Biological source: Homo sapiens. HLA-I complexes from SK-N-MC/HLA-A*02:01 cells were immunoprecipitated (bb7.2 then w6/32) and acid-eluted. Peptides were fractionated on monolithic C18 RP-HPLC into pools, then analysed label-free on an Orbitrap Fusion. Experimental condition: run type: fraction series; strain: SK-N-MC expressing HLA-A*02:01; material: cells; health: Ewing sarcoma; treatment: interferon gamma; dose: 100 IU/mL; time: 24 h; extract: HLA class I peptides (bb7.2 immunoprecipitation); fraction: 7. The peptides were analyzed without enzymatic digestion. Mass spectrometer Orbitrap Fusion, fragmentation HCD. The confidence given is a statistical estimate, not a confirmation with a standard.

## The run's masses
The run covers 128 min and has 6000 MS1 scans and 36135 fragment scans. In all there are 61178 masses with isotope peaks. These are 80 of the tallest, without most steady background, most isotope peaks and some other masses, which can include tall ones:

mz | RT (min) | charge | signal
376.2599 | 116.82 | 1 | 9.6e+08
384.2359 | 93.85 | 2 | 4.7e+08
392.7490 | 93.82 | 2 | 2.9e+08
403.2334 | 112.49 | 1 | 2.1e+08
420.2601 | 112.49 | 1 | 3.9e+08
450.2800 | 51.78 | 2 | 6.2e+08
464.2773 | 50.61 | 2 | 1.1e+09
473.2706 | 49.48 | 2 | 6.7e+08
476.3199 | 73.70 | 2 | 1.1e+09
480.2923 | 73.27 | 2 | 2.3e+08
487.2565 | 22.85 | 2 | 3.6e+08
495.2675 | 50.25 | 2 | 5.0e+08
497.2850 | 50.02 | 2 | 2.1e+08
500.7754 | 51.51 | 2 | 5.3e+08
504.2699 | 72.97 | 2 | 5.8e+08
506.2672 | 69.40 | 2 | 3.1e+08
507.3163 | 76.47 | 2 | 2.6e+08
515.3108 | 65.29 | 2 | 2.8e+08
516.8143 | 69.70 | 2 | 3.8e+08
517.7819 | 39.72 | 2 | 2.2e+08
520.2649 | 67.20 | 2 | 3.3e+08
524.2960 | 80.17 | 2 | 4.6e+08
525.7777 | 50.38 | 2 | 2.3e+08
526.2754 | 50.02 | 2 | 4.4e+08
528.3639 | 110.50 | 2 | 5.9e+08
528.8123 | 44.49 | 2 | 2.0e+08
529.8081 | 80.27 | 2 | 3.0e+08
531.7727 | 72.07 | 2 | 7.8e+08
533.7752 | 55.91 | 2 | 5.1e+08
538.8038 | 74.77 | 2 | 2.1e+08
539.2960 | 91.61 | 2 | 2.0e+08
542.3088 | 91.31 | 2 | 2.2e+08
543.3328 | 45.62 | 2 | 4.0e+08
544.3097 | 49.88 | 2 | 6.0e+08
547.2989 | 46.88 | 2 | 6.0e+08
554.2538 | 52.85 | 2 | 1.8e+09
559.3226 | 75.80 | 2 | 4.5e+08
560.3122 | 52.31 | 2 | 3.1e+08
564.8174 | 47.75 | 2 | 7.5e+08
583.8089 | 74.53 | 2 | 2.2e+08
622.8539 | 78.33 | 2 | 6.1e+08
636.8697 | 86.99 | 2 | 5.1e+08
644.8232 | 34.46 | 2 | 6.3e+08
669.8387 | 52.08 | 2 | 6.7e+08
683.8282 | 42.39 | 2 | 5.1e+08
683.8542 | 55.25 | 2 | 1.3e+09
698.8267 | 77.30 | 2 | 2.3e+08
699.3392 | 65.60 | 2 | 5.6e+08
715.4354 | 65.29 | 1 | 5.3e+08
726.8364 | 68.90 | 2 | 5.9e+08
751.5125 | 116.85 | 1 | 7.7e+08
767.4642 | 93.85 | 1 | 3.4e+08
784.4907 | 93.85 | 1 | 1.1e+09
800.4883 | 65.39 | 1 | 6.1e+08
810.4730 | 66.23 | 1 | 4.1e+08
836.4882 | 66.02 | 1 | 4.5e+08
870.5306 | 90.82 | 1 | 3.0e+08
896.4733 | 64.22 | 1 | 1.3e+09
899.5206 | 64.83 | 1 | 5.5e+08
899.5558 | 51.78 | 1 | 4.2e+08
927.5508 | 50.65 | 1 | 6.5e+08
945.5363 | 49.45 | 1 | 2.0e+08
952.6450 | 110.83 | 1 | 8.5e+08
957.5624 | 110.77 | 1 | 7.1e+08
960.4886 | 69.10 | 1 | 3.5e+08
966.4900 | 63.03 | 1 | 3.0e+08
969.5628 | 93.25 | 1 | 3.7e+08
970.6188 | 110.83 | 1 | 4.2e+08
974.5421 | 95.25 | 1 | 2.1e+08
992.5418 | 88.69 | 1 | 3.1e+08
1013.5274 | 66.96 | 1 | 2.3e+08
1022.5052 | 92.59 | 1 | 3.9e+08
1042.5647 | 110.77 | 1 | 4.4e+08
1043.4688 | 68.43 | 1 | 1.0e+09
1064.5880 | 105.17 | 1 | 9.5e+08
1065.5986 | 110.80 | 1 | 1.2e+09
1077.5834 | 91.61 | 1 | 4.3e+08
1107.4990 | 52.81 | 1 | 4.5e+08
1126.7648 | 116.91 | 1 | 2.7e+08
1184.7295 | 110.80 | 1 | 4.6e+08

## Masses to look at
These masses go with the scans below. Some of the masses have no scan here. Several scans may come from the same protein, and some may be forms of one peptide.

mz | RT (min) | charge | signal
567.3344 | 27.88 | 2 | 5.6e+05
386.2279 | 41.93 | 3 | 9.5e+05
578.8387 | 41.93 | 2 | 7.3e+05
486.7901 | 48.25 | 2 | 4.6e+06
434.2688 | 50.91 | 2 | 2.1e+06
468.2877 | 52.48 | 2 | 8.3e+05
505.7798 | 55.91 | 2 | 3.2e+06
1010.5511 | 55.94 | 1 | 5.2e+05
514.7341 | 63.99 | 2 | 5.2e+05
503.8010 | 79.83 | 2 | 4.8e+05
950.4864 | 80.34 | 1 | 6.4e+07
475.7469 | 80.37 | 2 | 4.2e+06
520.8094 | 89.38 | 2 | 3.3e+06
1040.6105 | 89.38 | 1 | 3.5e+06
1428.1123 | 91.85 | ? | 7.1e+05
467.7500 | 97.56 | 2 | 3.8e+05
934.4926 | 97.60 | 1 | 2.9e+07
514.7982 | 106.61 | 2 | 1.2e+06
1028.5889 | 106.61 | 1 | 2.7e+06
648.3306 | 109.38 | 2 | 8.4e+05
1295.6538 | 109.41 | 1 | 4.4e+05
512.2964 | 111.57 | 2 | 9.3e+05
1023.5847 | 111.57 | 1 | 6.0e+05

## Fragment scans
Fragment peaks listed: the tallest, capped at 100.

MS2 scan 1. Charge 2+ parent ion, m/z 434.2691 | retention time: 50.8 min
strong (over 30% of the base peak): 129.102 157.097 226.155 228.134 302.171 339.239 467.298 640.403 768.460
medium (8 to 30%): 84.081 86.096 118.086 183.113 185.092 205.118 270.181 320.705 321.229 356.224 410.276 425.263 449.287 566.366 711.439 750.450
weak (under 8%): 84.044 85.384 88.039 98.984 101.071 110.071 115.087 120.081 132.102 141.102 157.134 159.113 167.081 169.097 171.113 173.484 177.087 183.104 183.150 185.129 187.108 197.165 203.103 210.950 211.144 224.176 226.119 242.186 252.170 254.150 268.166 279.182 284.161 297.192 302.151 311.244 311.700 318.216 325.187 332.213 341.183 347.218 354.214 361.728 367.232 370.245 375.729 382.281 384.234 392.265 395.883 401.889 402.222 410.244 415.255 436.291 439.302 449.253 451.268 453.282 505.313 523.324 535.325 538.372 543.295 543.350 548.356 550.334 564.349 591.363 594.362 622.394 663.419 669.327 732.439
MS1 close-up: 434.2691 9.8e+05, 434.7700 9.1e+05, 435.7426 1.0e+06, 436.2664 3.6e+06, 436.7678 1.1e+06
Assignment: VGAPKIPSV
Confidence: confident
From: Peroxisomal ATPase PEX6 (PEX6, Q13608)
Assigned peaks:
84.081  imm K-NH3
86.096  imm L/I
118.086  y1
129.102  a2
141.102  int(AP-CO)
157.097  b2
167.081  int(PS-H2O)
169.097  int(AP)
183.150  int(IP-CO)
185.092  int(PS)
187.108  y2-H2O
205.118  y2
211.144  int(IP)
226.119  int(GAP)
226.155  int(PK)
228.134  b3
242.186  int(KI)
284.161  y3-H2O
297.192  a4
302.171  y3
311.700  y6-H2O 2+
320.705  y6 2+
325.187  b4
332.213  b7 2+
339.239  int(PKI)
347.218  y7-H2O 2+
354.214  int(GAPK)
356.224  y7 2+
375.729  b8 2+
410.276  int(APKI)
415.255  y4
425.263  precursor-H2O 2+
436.291  int(PKIP)
453.282  b5
523.324  int(PKIPS)
538.372  a6
543.350  y5
548.356  b6-H2O
566.366  b6
622.394  y6-H2O
640.403  y6
663.419  b7
711.439  y7
732.439  b8-H2O
750.450  b8
768.460  y8

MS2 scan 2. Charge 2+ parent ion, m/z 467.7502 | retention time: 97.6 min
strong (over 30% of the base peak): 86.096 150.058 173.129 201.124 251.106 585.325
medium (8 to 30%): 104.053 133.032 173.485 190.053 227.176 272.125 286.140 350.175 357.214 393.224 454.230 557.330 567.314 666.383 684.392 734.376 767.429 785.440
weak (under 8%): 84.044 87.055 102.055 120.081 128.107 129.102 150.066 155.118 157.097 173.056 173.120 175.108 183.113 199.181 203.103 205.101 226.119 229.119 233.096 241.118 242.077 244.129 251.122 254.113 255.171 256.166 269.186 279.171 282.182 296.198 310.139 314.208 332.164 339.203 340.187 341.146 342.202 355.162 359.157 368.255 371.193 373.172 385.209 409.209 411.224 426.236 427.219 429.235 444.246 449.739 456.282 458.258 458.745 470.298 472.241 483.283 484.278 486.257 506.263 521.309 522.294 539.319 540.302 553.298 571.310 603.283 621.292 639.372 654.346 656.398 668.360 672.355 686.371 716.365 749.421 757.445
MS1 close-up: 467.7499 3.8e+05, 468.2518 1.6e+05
Assignment: SLLDGVVTM
Confidence: confident
From: A-kinase anchor protein 9 (AKAP9, Q99996)
Assigned peaks:
86.096  imm L/I
104.053  imm M
129.102  int(GV-CO)
150.058  y1
157.097  int(GV)
173.056  int(DG)
173.129  a2
183.113  b2-H2O
199.181  int(LL-CO)
201.124  b2
227.176  int(LL)
229.119  int(LD)
233.096  y2-H2O
251.106  y2
256.166  int(GVV)
272.125  int(DGV)
286.140  int(LDG)
296.198  b3-H2O
314.208  b3
332.164  y3-H2O
342.202  int(LLD)
350.175  y3
357.214  int(GVVT)
371.193  int(DGVV)
385.209  int(LDGV)
411.224  b4-H2O
429.235  b4
458.258  a5
458.745  precursor-H2O 2+
486.257  b5
506.263  y5
557.330  a6
567.314  b6-H2O
585.325  b6
603.283  y6-H2O
621.292  y6
656.398  a7
666.383  b7-H2O
684.392  b7
716.365  y7-H2O
734.376  y7
757.445  a8
767.429  b8-H2O
785.440  b8

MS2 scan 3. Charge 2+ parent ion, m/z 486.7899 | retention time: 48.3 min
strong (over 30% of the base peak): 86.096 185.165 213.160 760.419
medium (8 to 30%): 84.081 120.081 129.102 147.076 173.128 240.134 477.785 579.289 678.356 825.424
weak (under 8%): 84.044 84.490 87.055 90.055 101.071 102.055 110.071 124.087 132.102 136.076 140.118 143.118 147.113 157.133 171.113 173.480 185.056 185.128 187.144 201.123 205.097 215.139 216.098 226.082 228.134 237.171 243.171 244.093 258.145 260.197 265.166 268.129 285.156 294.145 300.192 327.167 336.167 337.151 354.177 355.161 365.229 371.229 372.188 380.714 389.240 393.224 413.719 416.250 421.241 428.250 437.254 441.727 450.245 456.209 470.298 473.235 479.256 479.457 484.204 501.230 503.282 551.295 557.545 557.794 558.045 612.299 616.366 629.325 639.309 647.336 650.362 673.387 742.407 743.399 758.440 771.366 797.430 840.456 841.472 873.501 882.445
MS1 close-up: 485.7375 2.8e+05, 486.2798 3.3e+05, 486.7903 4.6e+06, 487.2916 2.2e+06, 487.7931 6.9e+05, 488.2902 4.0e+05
Assignment: VISGINEKL
Confidence: confident
From: Lysosomal membrane ascorbate-dependent ferrireductase CYB561A3 (CYB561A3, Q8NBI2)
Assigned peaks:
84.044  imm E-H2O
84.081  imm K-NH3
86.096  imm L/I
87.055  imm N
102.055  imm E
132.102  y1
143.118  int(GI-CO)
171.113  int(GI)
173.128  int(IS-CO)
185.165  a2
201.123  int(IS)
213.160  b2
216.098  int(NE-CO)
226.082  int(NE-H2O)
228.134  int(IN)
240.134  int(EK-H2O)
243.171  y2-NH3
244.093  int(NE)
258.145  int(EK)
260.197  y2
285.156  int(GIN)
300.192  b3
354.177  int(NEK-H2O)
371.229  y3-H2O
372.188  int(NEK)
380.714  y7 2+
389.240  y3
421.241  b8 2+
428.250  y8-H2O 2+
437.254  y8 2+
470.298  b5
477.785  precursor-H2O 2+
503.282  y4
616.366  y5
673.387  y6
742.407  y7-H2O
743.399  y7-NH3
760.419  y7
841.472  b8
873.501  y8

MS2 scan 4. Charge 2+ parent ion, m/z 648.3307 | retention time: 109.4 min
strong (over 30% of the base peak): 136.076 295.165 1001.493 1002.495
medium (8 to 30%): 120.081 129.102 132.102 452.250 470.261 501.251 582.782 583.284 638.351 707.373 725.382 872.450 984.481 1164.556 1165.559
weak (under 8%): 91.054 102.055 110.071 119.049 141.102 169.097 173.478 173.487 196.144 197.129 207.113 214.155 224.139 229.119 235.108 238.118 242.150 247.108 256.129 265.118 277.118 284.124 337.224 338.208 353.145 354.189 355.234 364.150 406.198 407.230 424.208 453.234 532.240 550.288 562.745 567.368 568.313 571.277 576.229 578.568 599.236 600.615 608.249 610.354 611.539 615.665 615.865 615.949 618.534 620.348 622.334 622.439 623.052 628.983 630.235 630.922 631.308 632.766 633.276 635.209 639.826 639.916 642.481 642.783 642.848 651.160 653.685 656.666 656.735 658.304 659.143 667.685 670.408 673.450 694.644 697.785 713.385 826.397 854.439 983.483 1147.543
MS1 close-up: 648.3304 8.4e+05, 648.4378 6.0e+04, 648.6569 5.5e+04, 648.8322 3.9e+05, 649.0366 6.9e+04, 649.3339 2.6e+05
Assignment: QLLDPASFEYL
Confidence: confident
From: Non-receptor tyrosine-protein kinase TYK2 (TYK2, P29597)
Assigned peaks:
102.055  imm E
120.081  imm F
132.102  y1
136.076  imm Y
141.102  int(PA-CO)
169.097  int(PA)
207.113  int(SF-CO)
214.155  a2
224.139  b2-H2O
229.119  int(LD)
235.108  int(SF)
238.118  int(PAS-H2O)
242.150  b2
256.129  int(PAS)
277.118  int(FE)
284.124  int(DPA)
295.165  y2
337.224  b3-H2O
338.208  b3-NH3
355.234  b3
364.150  int(SFE)
406.198  y3-H2O
424.208  y3
452.250  b4-H2O
453.234  b4-NH3
470.261  b4
532.240  int(PASFE)
550.288  b5-NH3
571.277  y4
610.354  a6
638.351  b6
658.304  y5
707.373  b7-H2O
725.382  b7
826.397  y7
854.439  b8-H2O
872.450  b8
983.483  b9-H2O
1001.493  b9
1002.495  b9 iso1
1164.556  b10
1165.559  b10 iso1

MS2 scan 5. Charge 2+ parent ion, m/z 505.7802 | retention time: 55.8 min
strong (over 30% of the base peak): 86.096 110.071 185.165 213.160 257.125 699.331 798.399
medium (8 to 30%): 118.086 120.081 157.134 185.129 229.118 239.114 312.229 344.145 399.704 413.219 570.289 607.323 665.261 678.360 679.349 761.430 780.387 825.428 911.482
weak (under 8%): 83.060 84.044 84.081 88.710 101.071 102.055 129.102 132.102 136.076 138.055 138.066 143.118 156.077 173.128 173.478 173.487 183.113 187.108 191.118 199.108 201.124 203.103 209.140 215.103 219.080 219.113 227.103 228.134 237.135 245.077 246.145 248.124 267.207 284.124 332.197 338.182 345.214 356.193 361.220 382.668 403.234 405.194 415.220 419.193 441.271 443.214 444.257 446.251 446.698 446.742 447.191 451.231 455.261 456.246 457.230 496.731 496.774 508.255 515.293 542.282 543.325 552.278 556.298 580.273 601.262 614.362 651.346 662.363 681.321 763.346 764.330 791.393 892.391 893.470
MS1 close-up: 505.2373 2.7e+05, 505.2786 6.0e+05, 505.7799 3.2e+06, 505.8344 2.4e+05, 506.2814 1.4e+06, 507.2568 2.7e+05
Assignment: VLVEDVVHT
Confidence: confident
From: Transcription initiation protein SPT3 homolog (SUPT3H, O75486)
Assigned peaks:
84.044  imm E-H2O
86.096  imm L/I
102.055  y1-H2O
110.071  imm H
185.165  a2
187.108  int(DV-CO)
201.124  int(VE-CO)
209.140  int(VH-CO)
213.160  b2
215.103  int(DV)
228.134  y4 2+
229.118  int(VE)
237.135  int(VH)
239.114  y2-H2O
245.077  int(ED)
257.125  y2
312.229  b3
338.182  y3-H2O
344.145  int(VED)
356.193  y3
399.704  y7 2+
441.271  b4
443.214  int(VEDV)
446.251  b8 2+
451.231  int(DVVH)
455.261  y4
456.246  y8 2+
457.230  int(LVED)
496.774  precursor-H2O 2+
552.278  y5-H2O
556.298  b5
570.289  y5
681.321  y6-H2O
699.331  y6
780.387  y7-H2O
798.399  y7
893.470  y8-H2O
911.482  y8
Probable co-eluting peptide: AIFAVM[+15.9949]SRV (2+, m/z 505.28): y1 118.086, b2 185.129, b3 332.197, y3 361.220, b4 403.234, y4 508.255, y5 607.323, y6 678.360, y7 825.428

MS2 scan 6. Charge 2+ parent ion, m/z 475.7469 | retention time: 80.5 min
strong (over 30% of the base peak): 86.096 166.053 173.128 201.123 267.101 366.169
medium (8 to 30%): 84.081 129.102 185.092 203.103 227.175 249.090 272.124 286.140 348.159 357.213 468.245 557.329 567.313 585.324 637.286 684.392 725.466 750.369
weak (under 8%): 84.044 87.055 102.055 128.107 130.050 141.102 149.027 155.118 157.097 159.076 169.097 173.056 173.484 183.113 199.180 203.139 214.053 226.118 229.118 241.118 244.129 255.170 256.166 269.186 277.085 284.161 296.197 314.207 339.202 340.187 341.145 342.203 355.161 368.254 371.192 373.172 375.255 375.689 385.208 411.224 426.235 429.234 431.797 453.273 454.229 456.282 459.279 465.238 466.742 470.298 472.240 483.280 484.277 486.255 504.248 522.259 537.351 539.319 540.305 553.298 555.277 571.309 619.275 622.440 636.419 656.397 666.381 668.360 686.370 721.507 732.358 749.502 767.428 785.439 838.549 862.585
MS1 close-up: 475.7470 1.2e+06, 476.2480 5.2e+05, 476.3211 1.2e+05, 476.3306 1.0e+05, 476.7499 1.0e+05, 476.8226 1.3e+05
Relative to scan 2, the neutral mass is about 15.99 Da heavier. Shared peaks include that scan's b2, b3, b4, b5, b6, b7 and b8. Shifted by that mass: scan 2's y1 to 166.053, y2 to 267.101, y3 to 366.169, y5 to 522.259, y6 to 637.286.
Assignment: SLLDGVVTM[+15.9949]
Confidence: confident
From: A-kinase anchor protein 9 (AKAP9, Q99996)
Assigned peaks:
86.096  imm L/I
102.055  y1-CH4SO
129.102  int(GV-CO)
157.097  int(GV)
166.053  y1
173.056  int(DG)
173.128  a2
183.113  b2-H2O
201.123  b2
203.103  y2-CH4SO
229.118  int(LD)
249.090  y2-H2O
256.166  int(GVV)
267.101  y2
272.124  int(DGV)
286.140  int(LDG)
296.197  b3-H2O
314.207  b3
342.203  int(LLD)
348.159  y3-H2O
357.213  int(GVVT)
366.169  y3
371.192  int(DGVV)
385.208  int(LDGV)
411.224  b4-H2O
429.234  b4
465.238  y4
466.742  precursor-H2O 2+
468.245  b5-H2O
486.255  b5
504.248  y5-H2O
522.259  y5
557.329  a6
567.313  b6-H2O
585.324  b6
619.275  y6-H2O
637.286  y6
656.397  a7
666.381  b7-H2O
684.392  b7
686.370  y7-CH4SO
732.358  y7-H2O
750.369  y7
767.428  b8-H2O
785.439  b8
Probable co-eluting peptide: LLGPRLVLA (2+, m/z 476.32): y2 203.139, b2 227.175, b5 537.351, y7 725.466, b7 749.502, y8 838.549, b8 862.585

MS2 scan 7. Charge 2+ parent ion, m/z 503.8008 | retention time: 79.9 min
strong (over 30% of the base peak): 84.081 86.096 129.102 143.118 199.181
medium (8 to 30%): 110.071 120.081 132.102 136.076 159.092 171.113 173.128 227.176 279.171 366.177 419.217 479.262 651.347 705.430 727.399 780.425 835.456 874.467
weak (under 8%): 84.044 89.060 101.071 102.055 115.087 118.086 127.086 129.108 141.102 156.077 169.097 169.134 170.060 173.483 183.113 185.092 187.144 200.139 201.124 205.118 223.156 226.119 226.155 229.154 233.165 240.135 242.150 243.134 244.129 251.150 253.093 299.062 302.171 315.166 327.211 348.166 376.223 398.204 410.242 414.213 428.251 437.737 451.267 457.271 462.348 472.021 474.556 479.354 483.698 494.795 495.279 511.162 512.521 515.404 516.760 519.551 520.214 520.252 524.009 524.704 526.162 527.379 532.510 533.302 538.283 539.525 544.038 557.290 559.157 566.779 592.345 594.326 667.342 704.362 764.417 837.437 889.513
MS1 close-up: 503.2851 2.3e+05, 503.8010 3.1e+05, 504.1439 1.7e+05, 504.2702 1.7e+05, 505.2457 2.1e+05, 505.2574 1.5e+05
Assignment: LILDHLPSV
Confidence: likely
From: A-kinase anchor protein 9 (AKAP9, Q99996), if the peptide is right
Assigned peaks:
86.096  imm L/I
110.071  imm H
118.086  y1
199.181  a2
205.118  y2
227.176  b2
302.171  y3
366.177  int(LDH)
479.262  int(ILDH)
494.795  precursor-H2O 2+
592.345  b5
667.342  y6
705.430  b6
780.425  y7
889.513  b8
Probable co-eluting peptide: GIADKIEFI (2+, m/z 503.28): y1 132.102, b2 171.113, b3 242.150, y2 279.171, b7 727.399, y6 764.417, y7 835.456, b8 874.467

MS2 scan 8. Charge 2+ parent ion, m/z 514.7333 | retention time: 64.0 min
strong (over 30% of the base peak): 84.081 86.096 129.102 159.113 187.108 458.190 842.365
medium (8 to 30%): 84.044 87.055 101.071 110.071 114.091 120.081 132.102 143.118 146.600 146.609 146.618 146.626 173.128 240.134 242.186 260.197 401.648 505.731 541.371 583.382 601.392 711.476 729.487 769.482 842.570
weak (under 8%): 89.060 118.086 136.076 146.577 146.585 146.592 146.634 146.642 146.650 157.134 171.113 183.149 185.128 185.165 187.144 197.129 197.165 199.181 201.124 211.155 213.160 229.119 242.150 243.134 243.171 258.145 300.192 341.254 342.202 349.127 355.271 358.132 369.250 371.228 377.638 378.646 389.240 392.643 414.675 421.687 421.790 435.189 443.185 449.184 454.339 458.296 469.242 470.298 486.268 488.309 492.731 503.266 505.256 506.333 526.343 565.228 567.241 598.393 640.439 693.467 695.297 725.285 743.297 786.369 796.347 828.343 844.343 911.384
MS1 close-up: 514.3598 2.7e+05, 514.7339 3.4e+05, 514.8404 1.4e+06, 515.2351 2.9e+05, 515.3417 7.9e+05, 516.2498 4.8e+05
Assignment: no reliable match
Part of the spectrum fits: SVLKIVEKL (2+, m/z 514.84): y1 132.102, b2 187.108, y2 260.197, b3 300.192, y3 389.240, y4 488.309, b5 541.371, y5 601.392, b6 640.439, y6 729.487, b7 769.482, y7 842.570

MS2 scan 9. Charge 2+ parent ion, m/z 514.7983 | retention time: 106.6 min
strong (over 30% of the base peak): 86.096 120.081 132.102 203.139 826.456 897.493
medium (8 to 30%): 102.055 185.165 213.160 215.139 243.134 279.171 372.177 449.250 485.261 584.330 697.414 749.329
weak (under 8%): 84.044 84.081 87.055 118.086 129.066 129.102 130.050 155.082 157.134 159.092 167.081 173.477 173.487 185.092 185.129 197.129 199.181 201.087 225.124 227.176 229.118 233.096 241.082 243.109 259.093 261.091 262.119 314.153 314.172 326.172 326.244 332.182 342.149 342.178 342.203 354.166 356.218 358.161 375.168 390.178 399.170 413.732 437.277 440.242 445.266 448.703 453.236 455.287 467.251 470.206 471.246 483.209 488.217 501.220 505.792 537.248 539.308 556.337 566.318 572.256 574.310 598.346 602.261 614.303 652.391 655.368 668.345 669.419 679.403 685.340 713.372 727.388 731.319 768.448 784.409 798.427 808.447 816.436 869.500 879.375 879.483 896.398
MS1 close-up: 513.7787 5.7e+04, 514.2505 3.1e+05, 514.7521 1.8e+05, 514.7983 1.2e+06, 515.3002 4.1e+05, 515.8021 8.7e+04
Assignment: VLLEELEAL
Confidence: confident
From: A-kinase anchor protein 9 (AKAP9, Q99996)
Assigned peaks:
84.044  imm E-H2O
86.096  imm L/I
102.055  imm E
132.102  y1
185.129  y2-H2O
185.165  a2
199.181  int(LL-CO)
201.087  int(EA)
203.139  y2
213.160  b2
215.139  int(LE-CO)
225.124  int(LE-H2O)
227.176  int(LL)
241.082  int(EE-H2O)
243.134  int(LE)
259.093  int(EE)
314.172  y3-H2O
326.244  b3
332.182  y3
354.166  int(LEE-H2O)
356.218  int(LLE)
372.177  int(LEE)
437.277  b4-H2O
445.266  y4
455.287  b4
485.261  int(LLEE)
501.220  int(EELE)
505.792  precursor-H2O 2+
556.337  a5
566.318  b5-H2O
574.310  y5
584.330  b5
669.419  a6
679.403  b6-H2O
685.340  y6-H2O
697.414  b6
798.427  y7-H2O
808.447  b7-H2O
816.436  y7
826.456  b7
869.500  a8
879.483  b8-H2O
897.493  b8
Probable co-eluting peptide: EMVGANFFL (2+, m/z 514.25): b2 261.091, y2 279.171, b5 488.217, b6 602.261, y6 668.345, b7 749.329, b8 896.398

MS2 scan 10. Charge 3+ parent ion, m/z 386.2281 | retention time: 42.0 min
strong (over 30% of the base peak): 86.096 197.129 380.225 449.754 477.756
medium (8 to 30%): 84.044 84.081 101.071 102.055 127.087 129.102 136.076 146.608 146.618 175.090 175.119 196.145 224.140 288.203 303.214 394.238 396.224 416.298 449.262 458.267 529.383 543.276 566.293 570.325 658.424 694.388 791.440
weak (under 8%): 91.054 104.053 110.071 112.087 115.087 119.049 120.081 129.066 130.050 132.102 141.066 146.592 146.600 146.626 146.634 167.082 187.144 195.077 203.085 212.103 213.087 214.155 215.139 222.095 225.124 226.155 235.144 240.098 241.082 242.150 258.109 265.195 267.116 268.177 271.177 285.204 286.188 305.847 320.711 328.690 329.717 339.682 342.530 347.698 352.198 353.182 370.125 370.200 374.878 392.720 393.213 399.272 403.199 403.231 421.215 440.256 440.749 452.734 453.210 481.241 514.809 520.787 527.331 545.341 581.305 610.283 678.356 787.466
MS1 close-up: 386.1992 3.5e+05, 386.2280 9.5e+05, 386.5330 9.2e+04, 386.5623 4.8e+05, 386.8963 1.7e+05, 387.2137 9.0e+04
Assignment: QLQEEIKRL
Confidence: confident
From: A-kinase anchor protein 9 (AKAP9, Q99996)
Assigned peaks:
84.044  imm E-H2O
84.081  imm K-NH3
86.096  imm L/I
101.071  a1
102.055  imm E
112.087  imm R-NH3
132.102  y1
214.155  a2
224.140  b2-H2O
225.124  b2-NH3
240.098  int(QE-H2O)
242.150  b2
258.109  int(QE)
265.195  y4 2+
271.177  y2-NH3
285.204  int(KR)
288.203  y2
305.847  y7 3+
320.711  y5-H2O 2+
329.717  y5 2+
352.198  b3-H2O
353.182  b3-NH3
380.225  precursor-H2O 3+
394.238  y6 2+
399.272  y3-NH3
416.298  y3
449.262  y7-H2O 2+
449.754  y7-NH3 2+
458.267  y7 2+
481.241  b4-H2O
514.809  y8 2+
527.331  int(EIKR)
529.383  y4
610.283  b5-H2O
658.424  y5
787.466  y6
Probable co-eluting peptide: AMYPKYDRI (3+, m/z 386.20): b2 203.085, y3 403.231, y4 566.293, y5 694.388, y6 791.440

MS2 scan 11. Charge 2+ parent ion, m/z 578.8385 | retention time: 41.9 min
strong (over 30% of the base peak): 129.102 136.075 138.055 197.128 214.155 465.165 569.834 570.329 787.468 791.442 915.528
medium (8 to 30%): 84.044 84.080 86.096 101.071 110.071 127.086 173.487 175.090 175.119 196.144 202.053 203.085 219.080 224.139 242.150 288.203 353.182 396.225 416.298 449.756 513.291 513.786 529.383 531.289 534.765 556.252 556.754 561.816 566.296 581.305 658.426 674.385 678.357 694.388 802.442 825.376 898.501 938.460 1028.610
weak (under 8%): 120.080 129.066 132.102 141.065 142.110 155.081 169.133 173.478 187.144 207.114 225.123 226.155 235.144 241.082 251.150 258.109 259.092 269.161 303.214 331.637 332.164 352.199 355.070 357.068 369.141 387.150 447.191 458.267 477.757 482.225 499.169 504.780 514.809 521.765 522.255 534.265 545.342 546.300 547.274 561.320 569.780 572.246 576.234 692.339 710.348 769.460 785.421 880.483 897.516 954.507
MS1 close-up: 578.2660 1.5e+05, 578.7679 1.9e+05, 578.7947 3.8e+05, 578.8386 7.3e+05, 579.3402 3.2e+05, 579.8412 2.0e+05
The same neutral mass as scan 10, in a different charge state and at about the same time. Shared peaks include that scan's y1, y2, y3, y4, y5, y6, y7 2+ and y8 2+.
Assignment: QLQEEIKRL
Confidence: confident
From: A-kinase anchor protein 9 (AKAP9, Q99996)
Assigned peaks:
84.044  imm E-H2O
84.080  imm K-NH3
86.096  imm L/I
101.071  a1
132.102  y1
214.155  a2
224.139  b2-H2O
225.123  b2-NH3
241.082  int(EE-H2O)
242.150  b2
258.109  int(QE)
259.092  int(EE)
288.203  y2
352.199  b3-H2O
353.182  b3-NH3
369.141  int(QEE-H2O)
387.150  int(QEE)
416.298  y3
449.756  y7-NH3 2+
458.267  y7 2+
482.225  b4-NH3
504.780  b8-NH3 2+
513.291  b8 2+
514.809  y8 2+
529.383  y4
569.834  precursor-H2O 2+
570.329  precursor-NH3 2+
658.426  y5
769.460  y6-H2O
787.468  y6
897.516  y7-H2O
898.501  y7-NH3
915.528  y7
1028.610  y8
Probable co-eluting peptide: AMYPKYDRI (2+, m/z 578.79): b2 203.085, y4 566.296, y5 694.388, y6 791.442, y7 954.507

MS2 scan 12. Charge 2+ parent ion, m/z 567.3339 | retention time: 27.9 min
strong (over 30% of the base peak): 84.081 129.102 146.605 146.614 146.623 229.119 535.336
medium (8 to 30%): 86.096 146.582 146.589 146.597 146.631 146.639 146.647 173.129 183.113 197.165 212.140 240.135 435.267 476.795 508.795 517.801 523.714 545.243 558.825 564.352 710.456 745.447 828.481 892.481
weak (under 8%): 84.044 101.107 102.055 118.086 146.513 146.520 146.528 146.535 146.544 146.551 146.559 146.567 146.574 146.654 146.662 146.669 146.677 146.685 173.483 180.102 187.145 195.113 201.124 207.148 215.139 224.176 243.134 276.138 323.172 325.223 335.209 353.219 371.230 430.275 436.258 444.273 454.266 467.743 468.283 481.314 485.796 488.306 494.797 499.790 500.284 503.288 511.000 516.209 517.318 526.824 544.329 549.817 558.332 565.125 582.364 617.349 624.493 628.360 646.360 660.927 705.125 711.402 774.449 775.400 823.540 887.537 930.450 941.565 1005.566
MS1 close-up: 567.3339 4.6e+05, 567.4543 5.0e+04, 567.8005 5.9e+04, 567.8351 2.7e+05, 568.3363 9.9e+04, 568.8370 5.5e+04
Assignment: KLM[+15.9949]KEKLEV
Confidence: confident
From: A-kinase anchor protein 9 (AKAP9, Q99996)
Assigned peaks:
84.044  imm E-H2O
84.081  imm K-NH3
86.096  imm L/I
101.107  a1
102.055  imm E
118.086  y1
224.176  b2-H2O
229.119  y2-H2O
325.223  b3-CH4SO
353.219  int(EKL-H2O)
371.230  int(EKL)
435.267  b7-H2O 2+
444.273  b7 2+
488.306  y4
499.790  b8-H2O 2+
500.284  b4-NH3
503.288  y8 2+
508.795  b8 2+
517.318  b4
535.336  precursor-CH4SO 2+
558.332  precursor-H2O 2+
558.825  precursor-NH3 2+
582.364  b5-CH4SO
617.349  y5
646.360  b5
710.456  b6-CH4SO
745.447  y6
774.449  b6
823.540  b7-CH4SO
828.481  y7-CH4SO
887.537  b7
892.481  y7
941.565  y8-CH4SO
1005.566  y8

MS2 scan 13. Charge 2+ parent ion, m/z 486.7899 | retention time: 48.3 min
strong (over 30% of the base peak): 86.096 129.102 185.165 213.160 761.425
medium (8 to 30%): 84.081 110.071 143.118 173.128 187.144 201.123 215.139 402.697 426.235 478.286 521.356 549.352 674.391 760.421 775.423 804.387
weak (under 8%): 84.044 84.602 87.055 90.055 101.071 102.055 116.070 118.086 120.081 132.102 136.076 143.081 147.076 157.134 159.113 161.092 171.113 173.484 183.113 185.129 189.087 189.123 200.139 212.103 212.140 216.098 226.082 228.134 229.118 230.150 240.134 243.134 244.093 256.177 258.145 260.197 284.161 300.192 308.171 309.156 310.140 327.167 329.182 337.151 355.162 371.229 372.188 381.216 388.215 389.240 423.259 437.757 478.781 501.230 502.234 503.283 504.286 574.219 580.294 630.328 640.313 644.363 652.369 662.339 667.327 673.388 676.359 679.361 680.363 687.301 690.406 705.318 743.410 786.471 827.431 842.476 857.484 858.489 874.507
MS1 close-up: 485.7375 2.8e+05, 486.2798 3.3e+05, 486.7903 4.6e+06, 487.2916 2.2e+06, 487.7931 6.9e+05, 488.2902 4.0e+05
Same precursor as scan 3 and at about the same time. Shared peaks include scan 3's b2, b3, y1, y2, y3, y4, y6 and y7.
Assignment: VISGINEKL
Confidence: confident
From: Lysosomal membrane ascorbate-dependent ferrireductase CYB561A3 (CYB561A3, Q8NBI2)
Assigned peaks:
84.044  imm E-H2O
84.081  imm K-NH3
86.096  imm L/I
87.055  imm N
102.055  imm E
132.102  y1
185.165  a2
213.160  b2
240.134  int(ISG-H2O)
258.145  int(ISG)
260.197  y2
300.192  b3
371.229  y3-H2O
372.188  int(NEK)
389.240  y3
503.283  y4
673.388  y6
760.421  y7

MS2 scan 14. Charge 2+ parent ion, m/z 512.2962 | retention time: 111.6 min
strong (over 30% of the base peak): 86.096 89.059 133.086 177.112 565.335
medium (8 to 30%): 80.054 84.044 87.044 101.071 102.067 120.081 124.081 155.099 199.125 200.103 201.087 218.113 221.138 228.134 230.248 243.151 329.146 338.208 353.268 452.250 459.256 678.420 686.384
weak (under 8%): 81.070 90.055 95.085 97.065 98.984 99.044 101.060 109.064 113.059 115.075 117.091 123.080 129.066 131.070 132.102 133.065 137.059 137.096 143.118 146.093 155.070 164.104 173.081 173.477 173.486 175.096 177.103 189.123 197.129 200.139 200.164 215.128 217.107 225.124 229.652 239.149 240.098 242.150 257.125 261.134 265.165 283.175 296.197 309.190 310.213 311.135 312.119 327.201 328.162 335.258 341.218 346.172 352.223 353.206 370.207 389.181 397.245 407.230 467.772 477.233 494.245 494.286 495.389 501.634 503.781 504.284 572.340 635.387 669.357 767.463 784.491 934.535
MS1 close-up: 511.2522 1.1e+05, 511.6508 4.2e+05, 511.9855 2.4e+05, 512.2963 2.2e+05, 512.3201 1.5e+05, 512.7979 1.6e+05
Assignment: [-17.0265]-QLINLLQQA
Confidence: confident
From: Transcription initiation protein SPT3 homolog (SUPT3H, O75486)
Assigned peaks:
84.044  a1
86.096  imm L/I
90.055  y1
101.071  imm Q
197.129  a2
200.103  y2-H2O
201.087  y2-NH3
218.113  y2
225.124  b2
310.213  a3
328.162  y3-H2O
329.146  y3-NH3
338.208  b3
341.218  int(LIN)
346.172  y3
370.207  int(LQQ)
452.250  b4
459.256  y4
503.781  precursor-NH3 2+
565.335  b5
572.340  y5
669.357  y6-NH3
678.420  b6
686.384  y6
934.535  b8

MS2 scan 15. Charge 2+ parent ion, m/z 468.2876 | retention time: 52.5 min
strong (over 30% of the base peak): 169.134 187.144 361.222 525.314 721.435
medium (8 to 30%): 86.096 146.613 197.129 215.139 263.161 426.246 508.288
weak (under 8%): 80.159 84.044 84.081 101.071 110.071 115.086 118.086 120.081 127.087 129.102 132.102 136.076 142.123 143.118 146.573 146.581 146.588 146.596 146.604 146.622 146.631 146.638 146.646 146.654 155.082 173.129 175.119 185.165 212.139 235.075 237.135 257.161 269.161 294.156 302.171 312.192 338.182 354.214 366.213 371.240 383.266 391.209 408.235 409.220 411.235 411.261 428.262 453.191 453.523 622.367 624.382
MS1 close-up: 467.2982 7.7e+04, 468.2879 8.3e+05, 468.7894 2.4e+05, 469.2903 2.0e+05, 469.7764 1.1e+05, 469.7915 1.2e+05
Assignment: TLPVPGPRV
Confidence: probable
From: Peroxisomal ATPase PEX6 (PEX6, Q13608)
Assigned peaks:
86.096  imm L/I
118.086  y1
127.087  int(PG-CO)
155.082  int(PG)
187.144  a2
197.129  b2-H2O
215.139  b2
257.161  y2-NH3
263.161  y5 2+
312.192  b3
354.214  y3-NH3
361.222  y7 2+
371.240  y3
383.266  a4
408.235  int(PGPR)
411.235  y4-NH3
411.261  b4
428.262  y4
508.288  y5-NH3
525.314  y5
624.382  y6
721.435  y7

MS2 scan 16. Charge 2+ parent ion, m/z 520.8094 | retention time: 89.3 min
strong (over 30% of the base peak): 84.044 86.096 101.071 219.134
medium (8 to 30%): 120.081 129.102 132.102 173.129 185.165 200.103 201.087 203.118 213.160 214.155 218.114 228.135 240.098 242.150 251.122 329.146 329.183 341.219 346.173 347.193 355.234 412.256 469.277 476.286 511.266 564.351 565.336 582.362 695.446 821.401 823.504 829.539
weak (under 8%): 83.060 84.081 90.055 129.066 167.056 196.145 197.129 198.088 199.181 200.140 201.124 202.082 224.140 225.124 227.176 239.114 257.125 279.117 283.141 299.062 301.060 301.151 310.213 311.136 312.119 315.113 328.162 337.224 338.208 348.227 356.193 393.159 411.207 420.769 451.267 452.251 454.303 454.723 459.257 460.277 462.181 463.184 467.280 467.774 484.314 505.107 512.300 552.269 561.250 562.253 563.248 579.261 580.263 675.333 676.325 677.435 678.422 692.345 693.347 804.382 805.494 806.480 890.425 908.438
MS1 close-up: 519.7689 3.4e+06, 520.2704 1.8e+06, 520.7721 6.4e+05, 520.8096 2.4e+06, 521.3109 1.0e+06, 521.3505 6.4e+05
Compared with scan 14, this peptide measures about 17.03 Da heavier. Recurring here: that scan's y1, y2, y3 and y4. Shifted by that mass: scan 14's b2 to 242.150, b3 to 355.234, b4 to 469.277, b5 to 582.362, b6 to 695.446.
Assignment: QLINLLQQA
Confidence: confident
From: Transcription initiation protein SPT3 homolog (SUPT3H, O75486)
Assigned peaks:
84.044  imm Q-NH3
86.096  imm L/I
90.055  y1
101.071  a1
199.181  int(LI-CO)
200.103  y2-H2O
200.140  int(IN-CO)
201.087  y2-NH3
214.155  a2
218.114  y2
224.140  b2-H2O
225.124  b2-NH3
227.176  int(LI)
228.135  int(IN)
242.150  b2
257.125  int(QQ)
328.162  y3-H2O
329.146  y3-NH3
337.224  b3-H2O
338.208  b3-NH3
341.219  int(LIN)
346.173  y3
355.234  b3
451.267  b4-H2O
452.251  b4-NH3
454.303  int(LINL)
459.257  y4
469.277  b4
512.300  precursor-NH3 2+
564.351  b5-H2O
565.336  b5-NH3
582.362  b5
677.435  b6-H2O
678.422  b6-NH3
695.446  b6
805.494  b7-H2O
806.480  b7-NH3
823.504  b7

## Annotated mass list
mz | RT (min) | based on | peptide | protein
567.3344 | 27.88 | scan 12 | KLM[+15.9949]KEKLEV | AKAP9
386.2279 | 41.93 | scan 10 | QLQEEIKRL | AKAP9
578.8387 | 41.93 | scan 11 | QLQEEIKRL | AKAP9
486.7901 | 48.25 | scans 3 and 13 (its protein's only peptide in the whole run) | VISGINEKL | CYB561A3 (rests on one peptide)
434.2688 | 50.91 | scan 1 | VGAPKIPSV | PEX6
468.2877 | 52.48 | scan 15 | TLPVPGPRV | PEX6
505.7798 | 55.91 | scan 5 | VLVEDVVHT | SUPT3H
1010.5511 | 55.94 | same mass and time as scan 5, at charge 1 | VLVEDVVHT | SUPT3H
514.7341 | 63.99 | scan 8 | unknown | -
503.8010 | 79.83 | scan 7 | LILDHLPSV (uncertain) | AKAP9, if the peptide is right
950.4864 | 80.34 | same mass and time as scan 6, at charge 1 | SLLDGVVTM[+15.9949] | AKAP9
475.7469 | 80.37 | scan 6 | SLLDGVVTM[+15.9949] | AKAP9
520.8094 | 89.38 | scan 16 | QLINLLQQA | SUPT3H
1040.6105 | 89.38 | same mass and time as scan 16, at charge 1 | QLINLLQQA | SUPT3H
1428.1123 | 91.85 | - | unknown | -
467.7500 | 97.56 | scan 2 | SLLDGVVTM | AKAP9
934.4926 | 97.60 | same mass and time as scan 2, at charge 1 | SLLDGVVTM | AKAP9
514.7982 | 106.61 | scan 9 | VLLEELEAL | AKAP9
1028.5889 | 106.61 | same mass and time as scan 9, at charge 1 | VLLEELEAL | AKAP9
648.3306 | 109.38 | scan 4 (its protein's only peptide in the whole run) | QLLDPASFEYL | TYK2 (rests on one peptide)
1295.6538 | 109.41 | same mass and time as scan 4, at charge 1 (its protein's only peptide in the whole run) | QLLDPASFEYL | TYK2 (rests on one peptide)
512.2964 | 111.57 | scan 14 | [-17.0265]-QLINLLQQA | SUPT3H
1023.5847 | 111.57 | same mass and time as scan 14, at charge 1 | [-17.0265]-QLINLLQQA | SUPT3H

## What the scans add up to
- Scans 1 and 15: 2 peptides of Peroxisomal ATPase PEX6 (PEX6, Q13608). These scans cover residues 130-138 and 694-702 of its 980 residues.
- Scans 2, 6, 9, 10, 11 and 12: 4 peptides of A-kinase anchor protein 9 (AKAP9, Q99996). These scans cover residues 1018-1026, 1625-1633, 1655-1663 and 2000-2008 of its 3907 residues. Scan 7 may belong here too.
- Scans 5, 14 and 16: 2 peptides of Transcription initiation protein SPT3 homolog (SUPT3H, O75486). These scans cover residues 49-66 of its 317 residues.